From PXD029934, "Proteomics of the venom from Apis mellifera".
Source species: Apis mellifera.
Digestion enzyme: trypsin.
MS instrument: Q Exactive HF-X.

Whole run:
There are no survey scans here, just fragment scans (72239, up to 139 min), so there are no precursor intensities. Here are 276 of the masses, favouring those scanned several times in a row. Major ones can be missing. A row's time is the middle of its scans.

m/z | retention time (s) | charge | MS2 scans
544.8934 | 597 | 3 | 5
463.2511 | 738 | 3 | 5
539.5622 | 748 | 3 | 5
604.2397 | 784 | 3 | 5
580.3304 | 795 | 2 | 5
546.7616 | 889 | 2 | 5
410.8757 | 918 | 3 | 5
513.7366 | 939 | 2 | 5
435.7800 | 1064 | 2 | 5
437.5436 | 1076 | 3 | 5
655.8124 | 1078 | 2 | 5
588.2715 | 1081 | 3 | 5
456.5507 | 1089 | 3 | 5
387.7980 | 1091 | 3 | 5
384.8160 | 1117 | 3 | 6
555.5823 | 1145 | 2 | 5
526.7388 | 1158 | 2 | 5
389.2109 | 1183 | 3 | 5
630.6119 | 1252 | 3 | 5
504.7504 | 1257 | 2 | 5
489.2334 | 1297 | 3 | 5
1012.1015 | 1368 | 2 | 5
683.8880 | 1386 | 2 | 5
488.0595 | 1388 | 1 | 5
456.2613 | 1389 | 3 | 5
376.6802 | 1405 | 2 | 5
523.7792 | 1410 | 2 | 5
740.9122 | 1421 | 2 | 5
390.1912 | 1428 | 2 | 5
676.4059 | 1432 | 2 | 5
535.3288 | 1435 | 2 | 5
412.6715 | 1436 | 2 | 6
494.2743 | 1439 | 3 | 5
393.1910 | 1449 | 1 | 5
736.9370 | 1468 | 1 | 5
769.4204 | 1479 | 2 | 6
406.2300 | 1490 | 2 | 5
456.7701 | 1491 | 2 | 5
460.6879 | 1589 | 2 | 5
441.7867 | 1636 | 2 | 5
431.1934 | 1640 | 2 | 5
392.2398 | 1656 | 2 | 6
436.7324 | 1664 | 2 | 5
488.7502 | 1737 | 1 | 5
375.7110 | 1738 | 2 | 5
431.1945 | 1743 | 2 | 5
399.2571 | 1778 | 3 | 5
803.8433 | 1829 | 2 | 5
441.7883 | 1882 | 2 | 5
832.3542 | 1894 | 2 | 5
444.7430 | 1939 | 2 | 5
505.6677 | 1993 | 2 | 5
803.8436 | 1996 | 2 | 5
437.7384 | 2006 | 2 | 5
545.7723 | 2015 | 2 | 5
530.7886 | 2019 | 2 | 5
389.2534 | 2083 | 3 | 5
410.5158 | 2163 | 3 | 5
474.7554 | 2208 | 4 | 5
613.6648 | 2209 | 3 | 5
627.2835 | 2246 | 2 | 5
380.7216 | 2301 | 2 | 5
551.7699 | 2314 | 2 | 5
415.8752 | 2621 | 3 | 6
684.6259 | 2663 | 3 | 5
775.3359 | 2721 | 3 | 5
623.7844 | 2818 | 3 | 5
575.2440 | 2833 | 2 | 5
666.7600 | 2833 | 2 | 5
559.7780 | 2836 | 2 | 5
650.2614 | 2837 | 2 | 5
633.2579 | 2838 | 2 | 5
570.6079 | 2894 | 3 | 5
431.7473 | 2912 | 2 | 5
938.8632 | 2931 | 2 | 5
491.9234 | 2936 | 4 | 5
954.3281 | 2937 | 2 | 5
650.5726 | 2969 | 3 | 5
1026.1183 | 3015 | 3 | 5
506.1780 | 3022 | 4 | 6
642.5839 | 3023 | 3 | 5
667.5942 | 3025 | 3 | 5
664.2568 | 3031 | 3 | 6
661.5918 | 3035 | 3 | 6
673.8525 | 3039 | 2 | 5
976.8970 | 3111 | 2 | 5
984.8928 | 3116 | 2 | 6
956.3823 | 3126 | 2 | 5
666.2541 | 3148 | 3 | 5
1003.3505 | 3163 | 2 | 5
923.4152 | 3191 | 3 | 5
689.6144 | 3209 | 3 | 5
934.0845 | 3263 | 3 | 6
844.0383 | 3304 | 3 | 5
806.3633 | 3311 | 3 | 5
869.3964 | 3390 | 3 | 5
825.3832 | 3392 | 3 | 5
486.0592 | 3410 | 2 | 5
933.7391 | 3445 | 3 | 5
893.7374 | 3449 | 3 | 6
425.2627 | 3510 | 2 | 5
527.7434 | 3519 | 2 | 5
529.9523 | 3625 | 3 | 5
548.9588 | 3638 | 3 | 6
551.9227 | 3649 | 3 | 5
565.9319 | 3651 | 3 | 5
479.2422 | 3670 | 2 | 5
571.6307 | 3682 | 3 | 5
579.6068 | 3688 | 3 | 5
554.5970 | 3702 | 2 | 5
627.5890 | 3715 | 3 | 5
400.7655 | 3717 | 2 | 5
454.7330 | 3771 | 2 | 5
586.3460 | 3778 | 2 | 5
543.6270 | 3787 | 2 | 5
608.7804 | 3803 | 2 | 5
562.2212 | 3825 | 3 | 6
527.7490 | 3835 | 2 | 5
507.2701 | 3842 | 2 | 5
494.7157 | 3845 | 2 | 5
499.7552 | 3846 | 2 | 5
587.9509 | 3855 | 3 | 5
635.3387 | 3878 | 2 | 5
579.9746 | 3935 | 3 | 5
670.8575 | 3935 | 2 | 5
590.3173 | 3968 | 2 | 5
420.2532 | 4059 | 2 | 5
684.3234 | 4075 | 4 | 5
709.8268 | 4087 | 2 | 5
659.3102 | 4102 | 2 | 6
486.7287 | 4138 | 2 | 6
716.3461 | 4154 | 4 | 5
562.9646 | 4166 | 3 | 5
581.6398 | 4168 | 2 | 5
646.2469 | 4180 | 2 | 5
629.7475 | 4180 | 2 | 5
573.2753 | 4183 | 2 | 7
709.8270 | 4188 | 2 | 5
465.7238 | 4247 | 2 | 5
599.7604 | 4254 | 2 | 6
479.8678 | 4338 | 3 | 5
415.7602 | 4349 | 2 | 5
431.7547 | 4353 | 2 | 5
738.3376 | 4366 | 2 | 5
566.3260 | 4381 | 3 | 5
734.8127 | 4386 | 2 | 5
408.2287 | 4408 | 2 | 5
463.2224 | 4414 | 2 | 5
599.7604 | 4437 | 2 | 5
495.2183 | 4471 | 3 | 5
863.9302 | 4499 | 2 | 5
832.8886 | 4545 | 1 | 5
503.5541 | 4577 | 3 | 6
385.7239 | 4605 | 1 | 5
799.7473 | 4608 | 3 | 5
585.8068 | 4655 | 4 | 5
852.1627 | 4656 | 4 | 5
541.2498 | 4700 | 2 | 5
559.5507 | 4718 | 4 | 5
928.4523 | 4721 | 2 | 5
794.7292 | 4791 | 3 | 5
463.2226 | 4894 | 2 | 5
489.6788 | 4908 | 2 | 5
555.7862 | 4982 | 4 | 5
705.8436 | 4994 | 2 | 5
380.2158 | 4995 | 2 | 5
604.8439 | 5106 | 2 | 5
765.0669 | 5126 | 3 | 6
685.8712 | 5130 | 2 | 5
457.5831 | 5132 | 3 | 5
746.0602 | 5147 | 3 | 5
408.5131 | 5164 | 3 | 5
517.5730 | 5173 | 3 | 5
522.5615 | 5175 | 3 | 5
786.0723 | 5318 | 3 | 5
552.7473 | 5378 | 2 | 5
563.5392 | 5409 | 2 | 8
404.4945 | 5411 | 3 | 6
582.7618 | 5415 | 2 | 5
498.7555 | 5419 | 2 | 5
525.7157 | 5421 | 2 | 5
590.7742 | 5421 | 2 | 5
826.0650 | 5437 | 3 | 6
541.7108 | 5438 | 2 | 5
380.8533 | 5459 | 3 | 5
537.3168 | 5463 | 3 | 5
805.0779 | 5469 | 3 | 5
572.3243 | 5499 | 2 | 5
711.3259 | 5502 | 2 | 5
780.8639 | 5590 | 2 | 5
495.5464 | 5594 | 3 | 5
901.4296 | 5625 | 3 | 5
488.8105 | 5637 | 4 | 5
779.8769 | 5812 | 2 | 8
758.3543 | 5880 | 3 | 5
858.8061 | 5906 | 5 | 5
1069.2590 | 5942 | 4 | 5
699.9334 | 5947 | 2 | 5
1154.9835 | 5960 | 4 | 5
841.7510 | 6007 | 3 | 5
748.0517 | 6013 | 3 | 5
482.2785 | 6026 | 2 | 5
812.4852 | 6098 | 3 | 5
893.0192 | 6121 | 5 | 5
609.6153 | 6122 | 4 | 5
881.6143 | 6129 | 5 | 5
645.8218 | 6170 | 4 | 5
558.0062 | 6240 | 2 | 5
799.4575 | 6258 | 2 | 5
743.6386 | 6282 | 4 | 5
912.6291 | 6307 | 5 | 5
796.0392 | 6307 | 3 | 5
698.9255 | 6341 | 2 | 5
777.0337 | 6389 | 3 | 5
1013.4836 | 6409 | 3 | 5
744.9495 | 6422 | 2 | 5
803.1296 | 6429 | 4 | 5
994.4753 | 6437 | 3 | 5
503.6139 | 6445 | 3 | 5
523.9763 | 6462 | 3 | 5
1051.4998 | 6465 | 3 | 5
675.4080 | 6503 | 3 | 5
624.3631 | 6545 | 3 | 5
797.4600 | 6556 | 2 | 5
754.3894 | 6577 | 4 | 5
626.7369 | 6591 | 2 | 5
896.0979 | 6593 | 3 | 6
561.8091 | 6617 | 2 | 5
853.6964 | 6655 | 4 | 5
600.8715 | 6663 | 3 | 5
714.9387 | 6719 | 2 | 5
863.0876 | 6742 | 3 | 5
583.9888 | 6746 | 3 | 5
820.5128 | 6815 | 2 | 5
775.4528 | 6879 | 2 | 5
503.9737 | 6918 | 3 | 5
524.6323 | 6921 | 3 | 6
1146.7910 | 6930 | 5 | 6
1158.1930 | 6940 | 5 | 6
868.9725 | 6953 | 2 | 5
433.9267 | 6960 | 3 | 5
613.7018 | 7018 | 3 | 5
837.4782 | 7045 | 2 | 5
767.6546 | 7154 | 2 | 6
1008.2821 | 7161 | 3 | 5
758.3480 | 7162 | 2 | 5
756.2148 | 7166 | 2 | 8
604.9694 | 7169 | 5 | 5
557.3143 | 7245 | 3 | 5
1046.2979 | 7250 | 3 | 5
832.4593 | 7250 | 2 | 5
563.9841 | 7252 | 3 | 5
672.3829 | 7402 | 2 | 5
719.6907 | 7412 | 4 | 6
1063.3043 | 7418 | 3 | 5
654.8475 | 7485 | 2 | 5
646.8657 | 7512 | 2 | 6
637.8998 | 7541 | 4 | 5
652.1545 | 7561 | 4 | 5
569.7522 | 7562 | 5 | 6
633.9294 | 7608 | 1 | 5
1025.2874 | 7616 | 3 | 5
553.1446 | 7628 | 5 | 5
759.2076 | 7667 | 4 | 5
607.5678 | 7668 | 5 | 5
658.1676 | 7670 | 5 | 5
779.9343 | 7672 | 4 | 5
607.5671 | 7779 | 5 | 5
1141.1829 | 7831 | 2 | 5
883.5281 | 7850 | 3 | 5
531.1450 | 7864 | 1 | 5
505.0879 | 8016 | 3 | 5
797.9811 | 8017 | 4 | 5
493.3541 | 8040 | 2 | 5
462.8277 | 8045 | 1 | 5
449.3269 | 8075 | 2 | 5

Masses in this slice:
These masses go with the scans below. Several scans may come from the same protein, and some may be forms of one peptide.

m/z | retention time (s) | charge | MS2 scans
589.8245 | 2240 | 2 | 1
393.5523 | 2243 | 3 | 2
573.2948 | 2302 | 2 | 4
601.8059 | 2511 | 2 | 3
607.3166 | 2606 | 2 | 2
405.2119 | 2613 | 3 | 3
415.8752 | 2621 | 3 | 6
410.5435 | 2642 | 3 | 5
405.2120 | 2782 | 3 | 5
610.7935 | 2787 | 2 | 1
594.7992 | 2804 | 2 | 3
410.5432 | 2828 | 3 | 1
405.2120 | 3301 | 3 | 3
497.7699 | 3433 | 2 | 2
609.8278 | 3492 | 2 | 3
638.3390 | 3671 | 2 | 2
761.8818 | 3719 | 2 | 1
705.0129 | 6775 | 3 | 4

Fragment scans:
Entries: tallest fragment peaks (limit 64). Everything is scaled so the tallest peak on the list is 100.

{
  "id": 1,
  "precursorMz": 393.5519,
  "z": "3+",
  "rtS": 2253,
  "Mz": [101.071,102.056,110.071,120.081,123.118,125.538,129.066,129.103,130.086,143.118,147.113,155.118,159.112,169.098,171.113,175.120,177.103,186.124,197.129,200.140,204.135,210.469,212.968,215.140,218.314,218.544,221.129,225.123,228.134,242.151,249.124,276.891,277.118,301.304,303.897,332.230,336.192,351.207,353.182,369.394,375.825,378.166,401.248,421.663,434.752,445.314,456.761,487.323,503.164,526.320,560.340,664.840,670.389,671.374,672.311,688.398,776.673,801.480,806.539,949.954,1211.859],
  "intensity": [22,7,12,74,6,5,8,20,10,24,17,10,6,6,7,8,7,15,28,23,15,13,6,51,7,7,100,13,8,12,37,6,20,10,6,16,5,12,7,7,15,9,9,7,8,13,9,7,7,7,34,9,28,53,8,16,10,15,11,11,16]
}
Interpreted peaks: 101.071 imm(Q); 102.056 imm(E); 120.081 imm(F); 129.103 y(1)-H2O; 130.086 y(1)-NH3; 147.113 y(1); 221.129 a(2); 242.151 IQ internal; 249.124 b(2); 277.118 FE internal; 332.230 y(2); 336.192 y(5)-NH3(2+); 378.166 b(3); 401.248 y(6)(2+); 445.314 y(3); 456.761 y(7)-H2O(2+); 560.340 y(4); 670.389 y(5)-H2O; 671.374 y(5)-NH3; 688.398 y(5); 801.480 y(6)
Rank 1: TFEIQDLK(cam)K
How sure: moderate
Alternatives: none found

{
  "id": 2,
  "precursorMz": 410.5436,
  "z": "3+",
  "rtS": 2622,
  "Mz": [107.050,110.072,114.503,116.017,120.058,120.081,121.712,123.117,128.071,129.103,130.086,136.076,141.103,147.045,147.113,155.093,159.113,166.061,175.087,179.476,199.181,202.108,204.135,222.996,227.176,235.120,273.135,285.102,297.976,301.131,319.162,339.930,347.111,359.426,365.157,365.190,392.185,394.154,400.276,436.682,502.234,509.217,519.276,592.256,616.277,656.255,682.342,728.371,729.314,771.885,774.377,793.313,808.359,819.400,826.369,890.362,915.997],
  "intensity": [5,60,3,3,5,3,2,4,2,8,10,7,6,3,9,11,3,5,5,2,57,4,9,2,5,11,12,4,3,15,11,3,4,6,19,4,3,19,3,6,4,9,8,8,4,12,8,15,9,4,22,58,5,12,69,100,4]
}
Interpreted peaks: 110.072 imm(H); 129.103 y(1)-H2O; 130.086 y(1)-NH3; 147.113 y(1); 199.181 a(2); 227.176 b(2); 235.120 PH internal; 285.102 HM(ox) internal; 502.234 y(7)(2+); 509.217 y(3); 592.256 y(4)-CH4SO; 656.255 y(4); 729.314 y(5)-CH4SO; 793.313 y(5); 826.369 y(6)-CH4SO; 890.362 y(6)
Rank 1: IIIPHM(ox)C(cam)W(ox)K
How sure: strong
Alternatives: none found

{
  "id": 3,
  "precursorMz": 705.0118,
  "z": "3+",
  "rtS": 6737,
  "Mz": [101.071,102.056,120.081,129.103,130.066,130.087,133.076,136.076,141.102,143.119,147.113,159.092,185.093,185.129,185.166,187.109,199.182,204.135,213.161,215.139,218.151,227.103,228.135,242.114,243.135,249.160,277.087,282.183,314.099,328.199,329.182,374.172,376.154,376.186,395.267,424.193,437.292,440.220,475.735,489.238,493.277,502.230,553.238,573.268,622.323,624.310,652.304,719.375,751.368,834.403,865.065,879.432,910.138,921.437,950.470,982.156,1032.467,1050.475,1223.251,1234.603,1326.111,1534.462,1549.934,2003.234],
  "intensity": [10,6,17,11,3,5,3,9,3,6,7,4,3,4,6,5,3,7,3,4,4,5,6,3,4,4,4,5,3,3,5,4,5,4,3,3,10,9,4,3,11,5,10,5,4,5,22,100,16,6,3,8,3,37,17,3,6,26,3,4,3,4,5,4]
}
Interpreted peaks: 101.071 imm(Q); 102.056 imm(E); 120.081 imm(F); 129.103 y(1)-H2O; 130.087 y(1)-NH3; 136.076 imm(Y); 147.113 y(1); 185.129 AL internal; 215.139 LE-CO internal; 218.151 y(2); 227.103 PE internal; 228.135 VQ internal; 243.135 LE internal; 249.160 a(2); 277.087 M(ox)E internal; 328.199 y(3)-H2O; 329.182 y(3)-NH3; 374.172 PEF internal; 376.154 M(ox)EV internal; 424.193 b(3); 489.238 b(4)-CH4SO; 493.277 y(4); 502.230 PEFQ internal; 553.238 b(4); 573.268 PEFQA internal; 622.323 y(5); 624.310 a(5); 652.304 b(5); 719.375 y(6); 751.368 b(6); 834.403 y(7); 879.432 b(7); 921.437 y(8); 950.470 b(8); 1032.467 y(9)-H2O; 1050.475 y(9); 1234.603 y(11)
Rank 1: YLM(ox)EVVQALESDPEFQAK
How sure: very strong
Alternatives: none found

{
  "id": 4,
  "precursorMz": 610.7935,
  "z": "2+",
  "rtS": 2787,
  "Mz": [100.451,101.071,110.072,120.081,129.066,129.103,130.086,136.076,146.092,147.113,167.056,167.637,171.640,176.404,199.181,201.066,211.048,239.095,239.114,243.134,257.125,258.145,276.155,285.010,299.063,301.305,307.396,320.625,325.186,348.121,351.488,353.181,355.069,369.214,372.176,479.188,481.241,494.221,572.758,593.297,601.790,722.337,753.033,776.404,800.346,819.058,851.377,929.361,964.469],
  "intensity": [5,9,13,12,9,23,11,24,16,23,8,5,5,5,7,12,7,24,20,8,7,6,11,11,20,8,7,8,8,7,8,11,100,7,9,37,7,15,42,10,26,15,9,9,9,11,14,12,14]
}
Interpreted peaks: 101.071 a(1); 129.103 y(1)-H2O; 130.086 y(1)-NH3; 147.113 y(1); 239.114 b(2)-H2O; 257.125 b(2); 258.145 y(2)-H2O; 276.155 y(2); 353.181 b(3)-NH3; 372.176 LEE internal; 481.241 b(4)-H2O; 494.221 y(3); 593.297 y(4); 601.790 p-H2O(2+); 722.337 y(5); 851.377 y(6); 964.469 y(7)
Rank 1: QQLEEVW(diox)EK
How sure: strong
Alternatives: none found

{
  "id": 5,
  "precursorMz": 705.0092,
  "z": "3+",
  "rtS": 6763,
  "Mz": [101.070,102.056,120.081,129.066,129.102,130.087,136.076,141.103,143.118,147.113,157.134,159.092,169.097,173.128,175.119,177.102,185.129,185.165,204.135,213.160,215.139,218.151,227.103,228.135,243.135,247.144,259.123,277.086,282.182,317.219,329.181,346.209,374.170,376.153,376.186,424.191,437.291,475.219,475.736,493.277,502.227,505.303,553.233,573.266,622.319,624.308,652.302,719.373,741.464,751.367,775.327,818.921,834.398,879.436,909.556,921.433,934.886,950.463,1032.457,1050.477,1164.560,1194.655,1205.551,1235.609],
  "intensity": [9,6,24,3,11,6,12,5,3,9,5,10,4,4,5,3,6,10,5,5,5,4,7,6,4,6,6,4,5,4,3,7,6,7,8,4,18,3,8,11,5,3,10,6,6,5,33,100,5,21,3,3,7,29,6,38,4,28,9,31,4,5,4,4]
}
Same precursor as scan 3 and at about the same time. Recurring here: that scan's y(1), y(2), y(4), y(5), y(6), y(7), y(8) and y(9).
Interpreted peaks: 101.070 imm(Q); 102.056 imm(E); 120.081 imm(F); 129.102 y(1)-H2O; 130.087 y(1)-NH3; 136.076 imm(Y); 147.113 y(1); 157.134 AL-CO internal; 185.129 AL internal; 215.139 LE-CO internal; 218.151 y(2); 227.103 PE internal; 228.135 VQ internal; 243.135 LE internal; 247.144 y(4)(2+); 277.086 M(ox)E internal; 329.181 y(3)-NH3; 346.209 y(3); 374.170 PEF internal; 376.153 M(ox)EV internal; 424.191 b(3); 475.219 M(ox)EVV internal; 493.277 y(4); 502.227 PEFQ internal; 553.233 b(4); 573.266 PEFQA internal; 622.319 y(5); 624.308 a(5); 652.302 b(5); 719.373 y(6); 751.367 b(6); 834.398 y(7); 879.436 b(7); 921.433 y(8); 950.463 b(8); 1032.457 y(9)-H2O; 1050.477 y(9)
Rank 1: YLM(ox)EVVQALESDPEFQAK
How sure: very strong
Alternatives: none found

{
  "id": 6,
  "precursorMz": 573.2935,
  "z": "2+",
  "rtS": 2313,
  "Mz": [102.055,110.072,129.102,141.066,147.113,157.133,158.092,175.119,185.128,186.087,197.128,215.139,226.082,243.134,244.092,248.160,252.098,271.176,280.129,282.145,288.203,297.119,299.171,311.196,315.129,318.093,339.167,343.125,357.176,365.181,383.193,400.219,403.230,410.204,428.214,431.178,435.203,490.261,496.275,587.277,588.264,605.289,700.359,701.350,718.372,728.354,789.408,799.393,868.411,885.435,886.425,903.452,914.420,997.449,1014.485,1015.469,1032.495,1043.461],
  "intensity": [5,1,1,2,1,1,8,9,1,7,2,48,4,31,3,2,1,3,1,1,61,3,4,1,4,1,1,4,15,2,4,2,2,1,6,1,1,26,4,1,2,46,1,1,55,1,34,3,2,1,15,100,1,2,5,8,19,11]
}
Interpreted peaks: 102.055 imm(E); 157.133 AL-CO internal; 158.092 y(1)-NH3; 175.119 y(1); 185.128 AL internal; 186.087 NA internal; 215.139 a(2); 226.082 EN-H2O internal; 243.134 b(2); 244.092 EN internal; 271.176 y(2)-NH3; 288.203 y(2); 297.119 ENA-H2O internal; 299.171 NAL internal; 315.129 ENA internal; 318.093 DSD internal; 339.167 b(3)-H2O; 357.176 b(3); 400.219 a(4); 403.230 y(3); 410.204 b(4)-H2O; 428.214 b(4); 431.178 LDSD internal; 490.261 y(4); 587.277 y(5)-H2O; 588.264 y(5)-NH3; 605.289 y(5); 700.359 y(6)-H2O; 701.350 y(6)-NH3; 718.372 y(6); 789.408 y(7); 885.435 y(8)-H2O; 886.425 y(8)-NH3; 903.452 y(8); 1014.485 y(9)-H2O; 1015.469 y(9)-NH3; 1032.495 y(9)
Rank 1: LENALDSDIR
How sure: very strong
Alternatives: none found

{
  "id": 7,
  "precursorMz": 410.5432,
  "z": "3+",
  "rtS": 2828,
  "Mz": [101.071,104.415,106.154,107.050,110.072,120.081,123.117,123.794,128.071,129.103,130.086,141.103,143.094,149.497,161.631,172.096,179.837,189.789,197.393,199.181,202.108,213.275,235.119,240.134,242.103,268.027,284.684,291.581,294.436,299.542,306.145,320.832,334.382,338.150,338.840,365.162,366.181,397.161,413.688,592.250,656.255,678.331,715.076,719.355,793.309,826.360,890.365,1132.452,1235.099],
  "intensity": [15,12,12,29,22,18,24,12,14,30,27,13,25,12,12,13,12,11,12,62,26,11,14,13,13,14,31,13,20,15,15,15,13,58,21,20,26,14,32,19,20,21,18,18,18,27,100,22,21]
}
Interpreted peaks: 110.072 imm(H); 129.103 y(1)-H2O; 130.086 y(1)-NH3; 199.181 a(2); 397.161 y(5)(2+); 656.255 y(4); 793.309 y(5); 890.365 y(6)
Rank 1: IIIPHMC(cam)W(diox)K
How sure: very weak
Alternatives: IIIPHM(diox)C(cam)WK (very weak)
The fragments leave the site open.

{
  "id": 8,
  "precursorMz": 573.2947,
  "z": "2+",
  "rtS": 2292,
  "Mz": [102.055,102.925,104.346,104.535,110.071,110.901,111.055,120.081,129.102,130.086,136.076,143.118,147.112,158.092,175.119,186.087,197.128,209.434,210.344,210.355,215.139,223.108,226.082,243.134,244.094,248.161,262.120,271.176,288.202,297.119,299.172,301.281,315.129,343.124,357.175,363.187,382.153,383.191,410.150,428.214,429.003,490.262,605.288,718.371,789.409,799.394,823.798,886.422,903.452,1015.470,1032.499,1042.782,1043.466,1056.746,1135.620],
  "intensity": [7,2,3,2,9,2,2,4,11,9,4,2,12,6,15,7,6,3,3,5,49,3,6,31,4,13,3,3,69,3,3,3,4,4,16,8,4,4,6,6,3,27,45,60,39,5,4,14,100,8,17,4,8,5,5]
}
The same precursor as scan 6 and at about the same time. Recurring here: that scan's y(1), y(2), y(4), y(5), y(6), y(7), y(8) and y(9).
Interpreted peaks: 102.055 imm(E); 158.092 y(1)-NH3; 175.119 y(1); 186.087 NA internal; 215.139 a(2); 226.082 EN-H2O internal; 243.134 b(2); 244.094 EN internal; 271.176 y(2)-NH3; 288.202 y(2); 297.119 ENA-H2O internal; 299.172 NAL internal; 315.129 ENA internal; 357.175 b(3); 428.214 b(4); 490.262 y(4); 605.288 y(5); 718.371 y(6); 789.409 y(7); 886.422 y(8)-NH3; 903.452 y(8); 1015.470 y(9)-NH3; 1032.499 y(9)
Rank 1: LENALDSDIR
How sure: very strong
Alternatives: none found

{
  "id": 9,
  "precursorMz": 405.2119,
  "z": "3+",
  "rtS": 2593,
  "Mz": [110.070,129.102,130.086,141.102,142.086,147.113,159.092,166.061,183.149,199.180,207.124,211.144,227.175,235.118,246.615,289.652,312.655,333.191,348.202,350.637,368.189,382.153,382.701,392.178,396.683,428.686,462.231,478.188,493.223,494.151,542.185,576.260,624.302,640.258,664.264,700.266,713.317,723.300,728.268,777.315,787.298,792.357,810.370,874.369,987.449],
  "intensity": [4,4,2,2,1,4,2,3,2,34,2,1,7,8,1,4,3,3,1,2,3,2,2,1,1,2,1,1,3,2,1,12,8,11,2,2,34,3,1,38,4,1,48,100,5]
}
Compared with scan 2, this peptide measures about 16.00 Da lighter. Shared peaks include scan 2's b(2) and y(1). Moved by the same mass: that scan's y(3) to 493.223, y(4) to 640.258, y(5) to 777.315, y(6) to 874.369.
Interpreted peaks: 110.070 imm(H); 129.102 y(1)-H2O; 130.086 y(1)-NH3; 147.113 y(1); 159.092 imm(W); 183.149 IP-CO internal; 199.180 a(2); 207.124 PH-CO internal; 211.144 IP internal; 227.175 b(2); 235.118 PH internal; 333.191 y(2); 348.202 IPH internal; 382.153 PHM(ox) internal; 493.223 y(3); 494.151 M(ox)C(cam)W internal; 542.185 PHM(ox)C(cam) internal; 576.260 y(4)-CH4SO; 640.258 y(4); 713.317 y(5)-CH4SO; 728.268 PHM(ox)C(cam)W internal; 777.315 y(5); 810.370 y(6)-CH4SO; 874.369 y(6); 987.449 y(7)
Rank 1: IIIPHM(ox)C(cam)WK
How sure: very strong
Alternatives: none found

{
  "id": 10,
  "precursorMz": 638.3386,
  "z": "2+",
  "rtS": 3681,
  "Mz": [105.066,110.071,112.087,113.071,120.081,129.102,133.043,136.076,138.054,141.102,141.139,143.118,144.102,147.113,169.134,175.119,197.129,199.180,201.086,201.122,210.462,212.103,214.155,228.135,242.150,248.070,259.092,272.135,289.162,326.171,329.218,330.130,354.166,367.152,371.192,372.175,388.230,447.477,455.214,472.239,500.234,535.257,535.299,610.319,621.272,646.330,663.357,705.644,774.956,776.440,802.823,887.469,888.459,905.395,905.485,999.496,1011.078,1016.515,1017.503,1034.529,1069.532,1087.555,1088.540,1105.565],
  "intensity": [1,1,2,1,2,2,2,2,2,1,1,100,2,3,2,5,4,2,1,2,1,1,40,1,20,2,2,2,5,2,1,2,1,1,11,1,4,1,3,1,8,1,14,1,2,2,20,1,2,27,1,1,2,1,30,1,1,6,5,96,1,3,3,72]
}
Interpreted peaks: 112.087 imm(R-NH3); 120.081 imm(F); 143.118 a(1); 175.119 y(1); 201.086 AE internal; 214.155 a(2); 242.150 b(2); 259.092 EE internal; 272.135 y(2)-NH3; 289.162 y(2); 330.130 AEE internal; 354.166 EEL-H2O internal; 371.192 b(3); 372.175 EEL internal; 388.230 y(3); 472.239 a(4); 500.234 b(4); 535.299 y(4); 646.330 y(5)-NH3; 663.357 y(5); 776.440 y(6); 887.469 y(7)-H2O; 905.485 y(7); 1016.515 y(8)-H2O; 1017.503 y(8)-NH3; 1034.529 y(8); 1087.555 y(9)-H2O; 1088.540 y(9)-NH3; 1105.565 y(9)
Rank 1: (cam)-IAEELQFVNR
How sure: moderate
Alternatives: none found

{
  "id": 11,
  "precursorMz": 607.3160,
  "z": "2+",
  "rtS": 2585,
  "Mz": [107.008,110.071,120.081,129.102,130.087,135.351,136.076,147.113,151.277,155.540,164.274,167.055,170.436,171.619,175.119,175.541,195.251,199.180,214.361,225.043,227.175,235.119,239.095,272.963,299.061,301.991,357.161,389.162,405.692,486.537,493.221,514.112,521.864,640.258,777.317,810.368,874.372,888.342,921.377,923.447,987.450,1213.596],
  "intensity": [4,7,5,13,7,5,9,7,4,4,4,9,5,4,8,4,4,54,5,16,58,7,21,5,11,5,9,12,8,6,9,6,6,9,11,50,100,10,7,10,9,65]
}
The same neutral mass as scan 9, at another charge and at about the same time. Shared peaks include that scan's b(2), y(1), y(3), y(4), y(5), y(6) and y(7).
Interpreted peaks: 110.071 imm(H); 129.102 y(1)-H2O; 130.087 y(1)-NH3; 147.113 y(1); 199.180 a(2); 227.175 b(2); 235.119 PH internal; 357.161 y(5)-CH4SO(2+); 389.162 y(5)(2+); 493.221 y(3); 640.258 y(4); 777.317 y(5); 810.368 y(6)-CH4SO; 874.372 y(6); 987.450 y(7)
Rank 1: IIIPHM(ox)C(cam)WK
How sure: strong
Alternatives: none found

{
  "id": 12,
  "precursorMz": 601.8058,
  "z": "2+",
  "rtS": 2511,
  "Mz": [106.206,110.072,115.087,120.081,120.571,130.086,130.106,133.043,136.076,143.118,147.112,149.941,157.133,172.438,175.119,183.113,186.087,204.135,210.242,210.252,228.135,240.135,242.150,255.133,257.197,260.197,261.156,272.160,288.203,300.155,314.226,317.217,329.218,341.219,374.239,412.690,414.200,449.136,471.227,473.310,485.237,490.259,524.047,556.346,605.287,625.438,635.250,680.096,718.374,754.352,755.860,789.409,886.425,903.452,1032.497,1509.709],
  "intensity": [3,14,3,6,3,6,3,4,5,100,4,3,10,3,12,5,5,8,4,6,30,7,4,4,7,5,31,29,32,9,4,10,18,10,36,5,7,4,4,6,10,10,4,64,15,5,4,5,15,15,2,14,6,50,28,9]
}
Compared with scan 8, this peptide measures about 57.02 Da heavier. The peaks in common include scan 8's y(1), y(2), y(4), y(5), y(6), y(7), y(8) and y(9). Shifted by that mass: that scan's b(2) to 300.155, b(3) to 414.200, b(4) to 485.237.
Interpreted peaks: 143.118 a(1); 175.119 y(1); 186.087 NA internal; 272.160 a(2); 288.203 y(2); 300.155 b(2); 414.200 b(3); 485.237 b(4); 490.259 y(4); 605.287 y(5); 718.374 y(6); 789.409 y(7); 886.425 y(8)-NH3; 903.452 y(8); 1032.497 y(9)
Rank 1: (cam)-LENALDSDIR
How sure: moderate
Alternatives: none found

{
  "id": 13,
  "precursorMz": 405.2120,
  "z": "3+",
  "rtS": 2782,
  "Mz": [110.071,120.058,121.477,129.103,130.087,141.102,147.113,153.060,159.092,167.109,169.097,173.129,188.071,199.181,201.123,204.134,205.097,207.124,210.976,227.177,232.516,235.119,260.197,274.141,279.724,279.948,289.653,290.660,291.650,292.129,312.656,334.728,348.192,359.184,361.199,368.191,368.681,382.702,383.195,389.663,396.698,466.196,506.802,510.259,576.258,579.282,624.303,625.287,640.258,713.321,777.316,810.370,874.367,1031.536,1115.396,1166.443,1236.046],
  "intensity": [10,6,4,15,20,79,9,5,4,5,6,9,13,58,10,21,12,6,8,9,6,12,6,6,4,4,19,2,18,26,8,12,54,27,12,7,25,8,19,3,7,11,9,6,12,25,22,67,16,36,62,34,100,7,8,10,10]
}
Interpreted peaks: 110.071 imm(H); 129.103 y(1)-H2O; 130.087 y(1)-NH3; 147.113 y(1); 159.092 imm(W); 199.181 a(2); 227.177 b(2); 292.129 y(6)(3+); 576.258 y(4)-CH4SO; 640.258 y(4); 713.321 y(5)-CH4SO; 777.316 y(5); 810.370 y(6)-CH4SO; 874.367 y(6)
Rank 1: IIIPHM(ox)C(cam)WK
How sure: weak
Alternatives: IIIPHMC(cam)W(ox)K (very weak)
The fragments leave the site open.

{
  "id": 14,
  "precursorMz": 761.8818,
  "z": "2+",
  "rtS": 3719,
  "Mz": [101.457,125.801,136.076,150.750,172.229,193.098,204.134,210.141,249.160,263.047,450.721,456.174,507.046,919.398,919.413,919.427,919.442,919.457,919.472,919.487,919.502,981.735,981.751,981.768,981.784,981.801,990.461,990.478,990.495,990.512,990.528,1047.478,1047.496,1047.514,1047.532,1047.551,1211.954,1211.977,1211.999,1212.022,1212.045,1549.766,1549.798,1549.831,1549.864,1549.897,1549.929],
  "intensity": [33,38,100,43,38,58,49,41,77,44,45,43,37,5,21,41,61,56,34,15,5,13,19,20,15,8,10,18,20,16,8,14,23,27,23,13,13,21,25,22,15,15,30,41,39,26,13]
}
Interpreted peaks: 136.076 imm(Y); 204.134 y(1); 249.160 a(2); 456.174 PQDD internal; 919.457 y(7); 990.495 y(8); 1047.514 y(9)
Rank 1: LYAQGAPQDDFLK(cam)
How sure: very weak
Alternatives: none found

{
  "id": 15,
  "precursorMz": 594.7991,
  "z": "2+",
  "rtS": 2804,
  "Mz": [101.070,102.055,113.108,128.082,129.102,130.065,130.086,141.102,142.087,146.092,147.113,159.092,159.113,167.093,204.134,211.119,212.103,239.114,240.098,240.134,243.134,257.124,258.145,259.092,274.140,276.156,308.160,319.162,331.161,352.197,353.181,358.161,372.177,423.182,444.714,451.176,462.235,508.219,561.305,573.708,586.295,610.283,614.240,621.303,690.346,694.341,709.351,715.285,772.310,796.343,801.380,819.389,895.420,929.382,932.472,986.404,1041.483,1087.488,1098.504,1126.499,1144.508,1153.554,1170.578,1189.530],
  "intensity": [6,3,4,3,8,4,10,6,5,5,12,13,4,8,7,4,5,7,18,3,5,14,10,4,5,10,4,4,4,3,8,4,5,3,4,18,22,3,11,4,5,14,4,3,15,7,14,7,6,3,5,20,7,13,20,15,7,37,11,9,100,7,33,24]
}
Relative to scan 4, the neutral mass is about 31.99 Da lighter. Shared peaks include that scan's b(2), y(1) and y(2). Shifted by that mass: that scan's y(3) to 462.235, y(4) to 561.305, y(5) to 690.346, y(6) to 819.389, y(7) to 932.472.
Interpreted peaks: 101.070 a(1); 102.055 imm(E); 129.102 y(1)-H2O; 130.086 y(1)-NH3; 147.113 y(1); 159.092 imm(W); 239.114 b(2)-H2O; 240.098 b(2)-NH3; 257.124 b(2); 258.145 y(2)-H2O; 276.156 y(2); 352.197 b(3)-H2O; 353.181 b(3)-NH3; 358.161 EEV internal; 372.177 LEE internal; 462.235 y(3); 561.305 y(4); 610.283 b(5)-H2O; 690.346 y(5); 709.351 b(6)-H2O; 801.380 y(6)-H2O; 819.389 y(6); 932.472 y(7)
Rank 1: QQLEEVWEK
How sure: very strong
Alternatives: none found

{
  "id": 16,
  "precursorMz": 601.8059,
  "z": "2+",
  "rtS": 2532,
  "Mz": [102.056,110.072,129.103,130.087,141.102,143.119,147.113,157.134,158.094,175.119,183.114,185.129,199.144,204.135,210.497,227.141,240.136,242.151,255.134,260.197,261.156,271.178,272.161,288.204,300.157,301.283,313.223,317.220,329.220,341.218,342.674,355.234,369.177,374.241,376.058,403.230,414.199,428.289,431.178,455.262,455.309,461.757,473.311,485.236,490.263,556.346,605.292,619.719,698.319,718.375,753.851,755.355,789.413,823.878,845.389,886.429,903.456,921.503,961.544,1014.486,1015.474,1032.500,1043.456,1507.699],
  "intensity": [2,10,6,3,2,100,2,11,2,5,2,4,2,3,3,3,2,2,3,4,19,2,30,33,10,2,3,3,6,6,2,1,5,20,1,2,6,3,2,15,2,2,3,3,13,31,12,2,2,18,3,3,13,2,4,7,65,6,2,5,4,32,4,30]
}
Compared with scan 8, the neutral mass is about 57.02 Da heavier. The peaks in common include that scan's y(1), y(2), y(4), y(5), y(6), y(7), y(8) and y(9). Moved by the same mass: scan 8's b(2) to 300.157, b(3) to 414.199, b(4) to 485.236.
Interpreted peaks: 102.056 imm(E); 143.119 a(1); 157.134 AL-CO internal; 158.094 y(1)-NH3; 175.119 y(1); 185.129 AL internal; 271.178 y(2)-NH3; 272.161 a(2); 288.204 y(2); 300.157 b(2); 403.230 y(3); 414.199 b(3); 431.178 LDSD internal; 485.236 b(4); 490.263 y(4); 605.292 y(5); 718.375 y(6); 789.413 y(7); 886.429 y(8)-NH3; 903.456 y(8); 1014.486 y(9)-H2O; 1015.474 y(9)-NH3; 1032.500 y(9)
Rank 1: (cam)-LENALDSDIR
How sure: strong
Alternatives: none found

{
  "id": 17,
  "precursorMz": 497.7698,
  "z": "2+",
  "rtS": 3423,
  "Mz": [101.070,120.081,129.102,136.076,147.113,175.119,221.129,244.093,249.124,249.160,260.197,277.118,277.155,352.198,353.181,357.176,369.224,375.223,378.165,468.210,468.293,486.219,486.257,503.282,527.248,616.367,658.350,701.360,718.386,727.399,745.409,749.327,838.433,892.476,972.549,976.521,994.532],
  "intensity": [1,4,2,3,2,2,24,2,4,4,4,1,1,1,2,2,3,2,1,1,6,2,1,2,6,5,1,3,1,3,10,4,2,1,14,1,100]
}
Interpreted peaks: 101.070 imm(Q); 120.081 imm(F); 129.102 y(1)-H2O; 147.113 y(1); 221.129 a(2); 249.124 b(2); 260.197 y(2); 357.176 IQD internal; 375.223 y(3); 378.165 b(3); 486.219 EIQD internal; 486.257 y(4)-NH3; 503.282 y(4); 616.367 y(5); 727.399 y(6)-H2O; 745.409 y(6); 892.476 y(7)
Rank 1: TFEIQDLK via the M+1 peak
How sure: very strong
Alternatives: none found

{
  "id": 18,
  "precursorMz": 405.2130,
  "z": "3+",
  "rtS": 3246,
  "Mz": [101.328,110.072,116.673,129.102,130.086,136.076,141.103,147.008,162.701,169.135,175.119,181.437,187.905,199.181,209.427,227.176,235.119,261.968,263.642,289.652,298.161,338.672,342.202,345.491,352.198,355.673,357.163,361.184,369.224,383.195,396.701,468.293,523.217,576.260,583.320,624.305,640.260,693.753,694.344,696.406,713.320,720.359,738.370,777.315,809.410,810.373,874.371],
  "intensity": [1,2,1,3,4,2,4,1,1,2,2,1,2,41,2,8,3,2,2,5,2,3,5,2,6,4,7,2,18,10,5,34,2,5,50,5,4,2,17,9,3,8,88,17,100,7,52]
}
Interpreted peaks: 110.072 imm(H); 129.102 y(1)-H2O; 130.086 y(1)-NH3; 199.181 a(2); 227.176 b(2); 352.198 b(6)-H2O(2+); 576.260 y(4)-CH4SO; 640.260 y(4); 713.320 y(5)-CH4SO; 777.315 y(5); 810.373 y(6)-CH4SO; 874.371 y(6)
Rank 1: IIIPHM(ox)C(cam)WK
How sure: weak
Alternatives: IIIPHMC(cam)W(ox)K (very weak)
The fragments leave the site open.

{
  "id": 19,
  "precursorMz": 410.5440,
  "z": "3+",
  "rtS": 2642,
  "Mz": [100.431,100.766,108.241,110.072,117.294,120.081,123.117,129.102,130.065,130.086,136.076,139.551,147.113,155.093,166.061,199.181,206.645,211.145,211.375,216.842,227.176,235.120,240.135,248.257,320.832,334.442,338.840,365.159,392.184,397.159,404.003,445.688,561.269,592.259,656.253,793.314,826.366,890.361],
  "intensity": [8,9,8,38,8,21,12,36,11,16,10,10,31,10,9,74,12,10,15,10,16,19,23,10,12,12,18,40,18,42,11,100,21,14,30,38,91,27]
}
The same precursor as scan 2 and at about the same time. A modification may sit on another residue here, which would move the fragments between the two sites. Shared peaks include scan 2's b(2), y(1), y(4), y(5) and y(6).
Interpreted peaks: 110.072 imm(H); 129.102 y(1)-H2O; 130.086 y(1)-NH3; 147.113 y(1); 199.181 a(2); 211.145 IP internal; 227.176 b(2); 235.120 PH internal; 397.159 y(5)(2+); 445.688 y(6)(2+); 656.253 y(4); 793.314 y(5); 890.361 y(6)
Rank 1: IIIPHMC(cam)W(diox)K
How sure: weak
Alternatives: IIIPHM(diox)C(cam)WK (very weak)
The fragments leave the site open.

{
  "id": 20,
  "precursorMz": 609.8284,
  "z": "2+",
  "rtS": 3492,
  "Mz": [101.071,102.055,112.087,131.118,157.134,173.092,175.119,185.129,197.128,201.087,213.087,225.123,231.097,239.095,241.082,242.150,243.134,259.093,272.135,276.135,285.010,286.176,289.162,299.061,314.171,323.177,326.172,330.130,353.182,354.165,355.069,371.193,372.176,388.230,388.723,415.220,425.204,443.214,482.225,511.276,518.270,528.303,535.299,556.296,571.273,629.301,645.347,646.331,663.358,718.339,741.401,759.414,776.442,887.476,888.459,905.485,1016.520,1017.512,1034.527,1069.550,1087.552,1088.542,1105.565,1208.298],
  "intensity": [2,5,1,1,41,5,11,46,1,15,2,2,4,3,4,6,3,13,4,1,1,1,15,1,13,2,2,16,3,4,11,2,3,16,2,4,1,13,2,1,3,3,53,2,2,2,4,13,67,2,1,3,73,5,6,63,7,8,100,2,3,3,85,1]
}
Interpreted peaks: 101.071 imm(Q); 102.055 imm(E); 112.087 imm(R-NH3); 157.134 a(2); 173.092 AE-CO internal; 175.119 y(1); 185.129 b(2); 201.087 AE internal; 225.123 EL-H2O internal; 231.097 EE-CO internal; 241.082 EE-H2O internal; 242.150 LQ internal; 243.134 EL internal; 259.093 EE internal; 272.135 y(2)-NH3; 276.135 QF internal; 286.176 a(3); 289.162 y(2); 314.171 b(3); 330.130 AEE internal; 353.182 ELQ-H2O internal; 354.165 EEL-H2O internal; 371.193 ELQ internal; 372.176 EEL internal; 388.230 y(3); 388.723 y(6)(2+); 415.220 a(4); 425.204 b(4)-H2O; 443.214 b(4); 518.270 y(4)-NH3; 528.303 a(5); 535.299 y(4); 556.296 b(5); 646.331 y(5)-NH3; 663.358 y(5); 759.414 y(6)-NH3; 776.442 y(6); 887.476 y(7)-H2O; 888.459 y(7)-NH3; 905.485 y(7); 1016.520 y(8)-H2O; 1034.527 y(8); 1087.552 y(9)-H2O; 1088.542 y(9)-NH3; 1105.565 y(9)
Rank 1: IAEELQFVNR
How sure: very strong
Alternatives: none found

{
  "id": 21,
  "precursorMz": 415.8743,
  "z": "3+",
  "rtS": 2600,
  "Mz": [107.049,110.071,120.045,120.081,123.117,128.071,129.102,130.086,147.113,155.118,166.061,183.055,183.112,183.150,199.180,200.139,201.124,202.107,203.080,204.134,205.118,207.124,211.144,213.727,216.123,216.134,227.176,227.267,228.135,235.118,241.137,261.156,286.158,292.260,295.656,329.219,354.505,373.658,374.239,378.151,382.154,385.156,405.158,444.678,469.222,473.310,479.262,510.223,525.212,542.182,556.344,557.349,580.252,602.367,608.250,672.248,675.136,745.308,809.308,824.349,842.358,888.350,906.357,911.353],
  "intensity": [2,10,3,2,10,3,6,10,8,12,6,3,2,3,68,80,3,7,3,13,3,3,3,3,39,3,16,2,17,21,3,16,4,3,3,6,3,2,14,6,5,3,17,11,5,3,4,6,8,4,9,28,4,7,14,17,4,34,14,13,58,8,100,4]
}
Against scan 2, this peptide measures about 15.99 Da heavier. Shared peaks include that scan's b(2) and y(1). Shifted by that mass, divided by the ion's charge: that scan's y(3) to 525.212, y(4) to 672.248, y(5) to 809.308, y(6) to 906.357, y(7)(2+) to 510.223.
Interpreted peaks: 110.071 imm(H); 129.102 y(1)-H2O; 130.086 y(1)-NH3; 147.113 y(1); 199.180 a(2); 227.176 b(2); 382.154 PHM(ox) internal; 405.158 y(5)(2+); 510.223 y(7)(2+); 525.212 y(3); 542.182 PHM(ox)C(cam) internal; 608.250 y(4)-CH4SO; 672.248 y(4); 745.308 y(5)-CH4SO; 809.308 y(5); 842.358 y(6)-CH4SO; 906.357 y(6)
Rank 1: IIIPHM(ox)C(cam)W(diox)K
How sure: strong
Alternatives: none found

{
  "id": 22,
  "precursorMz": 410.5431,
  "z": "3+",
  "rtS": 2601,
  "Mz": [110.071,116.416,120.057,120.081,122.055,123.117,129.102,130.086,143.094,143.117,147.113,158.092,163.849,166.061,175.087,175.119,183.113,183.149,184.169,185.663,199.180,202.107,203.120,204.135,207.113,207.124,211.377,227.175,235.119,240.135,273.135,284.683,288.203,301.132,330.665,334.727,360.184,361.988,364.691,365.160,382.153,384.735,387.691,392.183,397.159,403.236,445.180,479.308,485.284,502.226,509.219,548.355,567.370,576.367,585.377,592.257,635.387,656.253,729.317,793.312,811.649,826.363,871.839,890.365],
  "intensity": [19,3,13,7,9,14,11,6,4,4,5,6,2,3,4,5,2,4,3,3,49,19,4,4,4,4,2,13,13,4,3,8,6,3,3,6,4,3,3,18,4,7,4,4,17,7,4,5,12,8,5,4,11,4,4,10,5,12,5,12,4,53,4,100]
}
The same precursor as scan 2 and at about the same time. Recurring here: scan 2's b(2), y(1), y(3), y(4), y(5), y(6) and y(7)(2+).
Interpreted peaks: 110.071 imm(H); 129.102 y(1)-H2O; 130.086 y(1)-NH3; 147.113 y(1); 199.180 a(2); 207.124 PH-CO internal; 227.175 b(2); 235.119 PH internal; 365.160 y(5)-CH4SO(2+); 382.153 PHM(ox) internal; 397.159 y(5)(2+); 502.226 y(7)(2+); 509.219 y(3); 592.257 y(4)-CH4SO; 656.253 y(4); 729.317 y(5)-CH4SO; 793.312 y(5); 826.363 y(6)-CH4SO; 890.365 y(6)
Rank 1: IIIPHM(ox)C(cam)W(ox)K
How sure: strong
Alternatives: none found

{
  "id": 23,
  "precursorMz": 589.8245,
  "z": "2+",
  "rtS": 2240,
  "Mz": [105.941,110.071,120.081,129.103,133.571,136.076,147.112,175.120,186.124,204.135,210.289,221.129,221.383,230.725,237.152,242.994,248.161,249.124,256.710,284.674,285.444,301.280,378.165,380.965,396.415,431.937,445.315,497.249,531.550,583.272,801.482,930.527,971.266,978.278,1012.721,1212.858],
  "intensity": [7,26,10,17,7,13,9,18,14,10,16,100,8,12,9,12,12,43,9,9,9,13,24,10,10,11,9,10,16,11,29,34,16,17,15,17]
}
Interpreted peaks: 120.081 imm(F); 129.103 y(1)-H2O; 147.112 y(1); 221.129 a(2); 249.124 b(2); 378.165 b(3); 445.315 y(3); 801.482 y(6); 930.527 y(7)
Rank 1: TFEIQDLK(cam)K
How sure: weak
Alternatives: none found

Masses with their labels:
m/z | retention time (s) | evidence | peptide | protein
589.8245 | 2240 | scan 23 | TFEIQDLK(cam)K (uncertain) | Nucleobindin-2 (A0A7M7III5), if the peptide is right
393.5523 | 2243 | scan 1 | TFEIQDLK(cam)K (uncertain) | Nucleobindin-2 (A0A7M7III5), if the peptide is right
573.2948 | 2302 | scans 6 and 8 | LENALDSDIR | Nucleobindin-2 (A0A7M7III5)
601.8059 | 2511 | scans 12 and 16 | (cam)-LENALDSDIR | Nucleobindin-2 (A0A7M7III5)
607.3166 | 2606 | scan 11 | IIIPHM(ox)C(cam)WK | Tertiapin (P56587)
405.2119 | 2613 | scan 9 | IIIPHM(ox)C(cam)WK | Tertiapin (P56587)
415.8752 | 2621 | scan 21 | IIIPHM(ox)C(cam)W(diox)K | Tertiapin (P56587)
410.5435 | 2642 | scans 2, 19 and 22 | IIIPHM(ox)C(cam)W(ox)K | Tertiapin (P56587)
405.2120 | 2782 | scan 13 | IIIPHM(ox)C(cam)WK (only a guess) | Tertiapin (P56587), if the peptide is right
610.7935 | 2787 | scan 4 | QQLEEVW(diox)EK | Nucleobindin-2 (A0A7M7III5)
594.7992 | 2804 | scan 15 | QQLEEVWEK | Nucleobindin-2 (A0A7M7III5)
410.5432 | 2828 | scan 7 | IIIPHMC(cam)W(diox)K (only a guess) | Tertiapin (P56587), if the peptide is right
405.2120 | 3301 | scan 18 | IIIPHM(ox)C(cam)WK (only a guess) | Tertiapin (P56587), if the peptide is right
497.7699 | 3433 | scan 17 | TFEIQDLK via the M+1 peak | Nucleobindin-2 (A0A7M7III5)
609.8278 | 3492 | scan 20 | IAEELQFVNR | Nucleobindin-2 (A0A7M7III5)
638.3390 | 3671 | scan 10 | (cam)-IAEELQFVNR (uncertain) | Nucleobindin-2 (A0A7M7III5), if the peptide is right
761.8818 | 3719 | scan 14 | LYAQGAPQDDFLK(cam) (only a guess) | Nucleobindin-2 (A0A7M7III5), if the peptide is right
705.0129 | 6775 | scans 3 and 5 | YLM(ox)EVVQALESDPEFQAK | Nucleobindin-2 (A0A7M7III5)

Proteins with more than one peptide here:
- Scans 3, 4, 5, 6, 8, 15, 16, 17 and 20: 5 peptides of Nucleobindin-2 (LOC408600, A0A7M7III5). These scans cover residues 50-77, 81-90, 139-146 and 217-225 of its 534 residues. Scans 1, 10, 12, 14 and 23 may belong here too.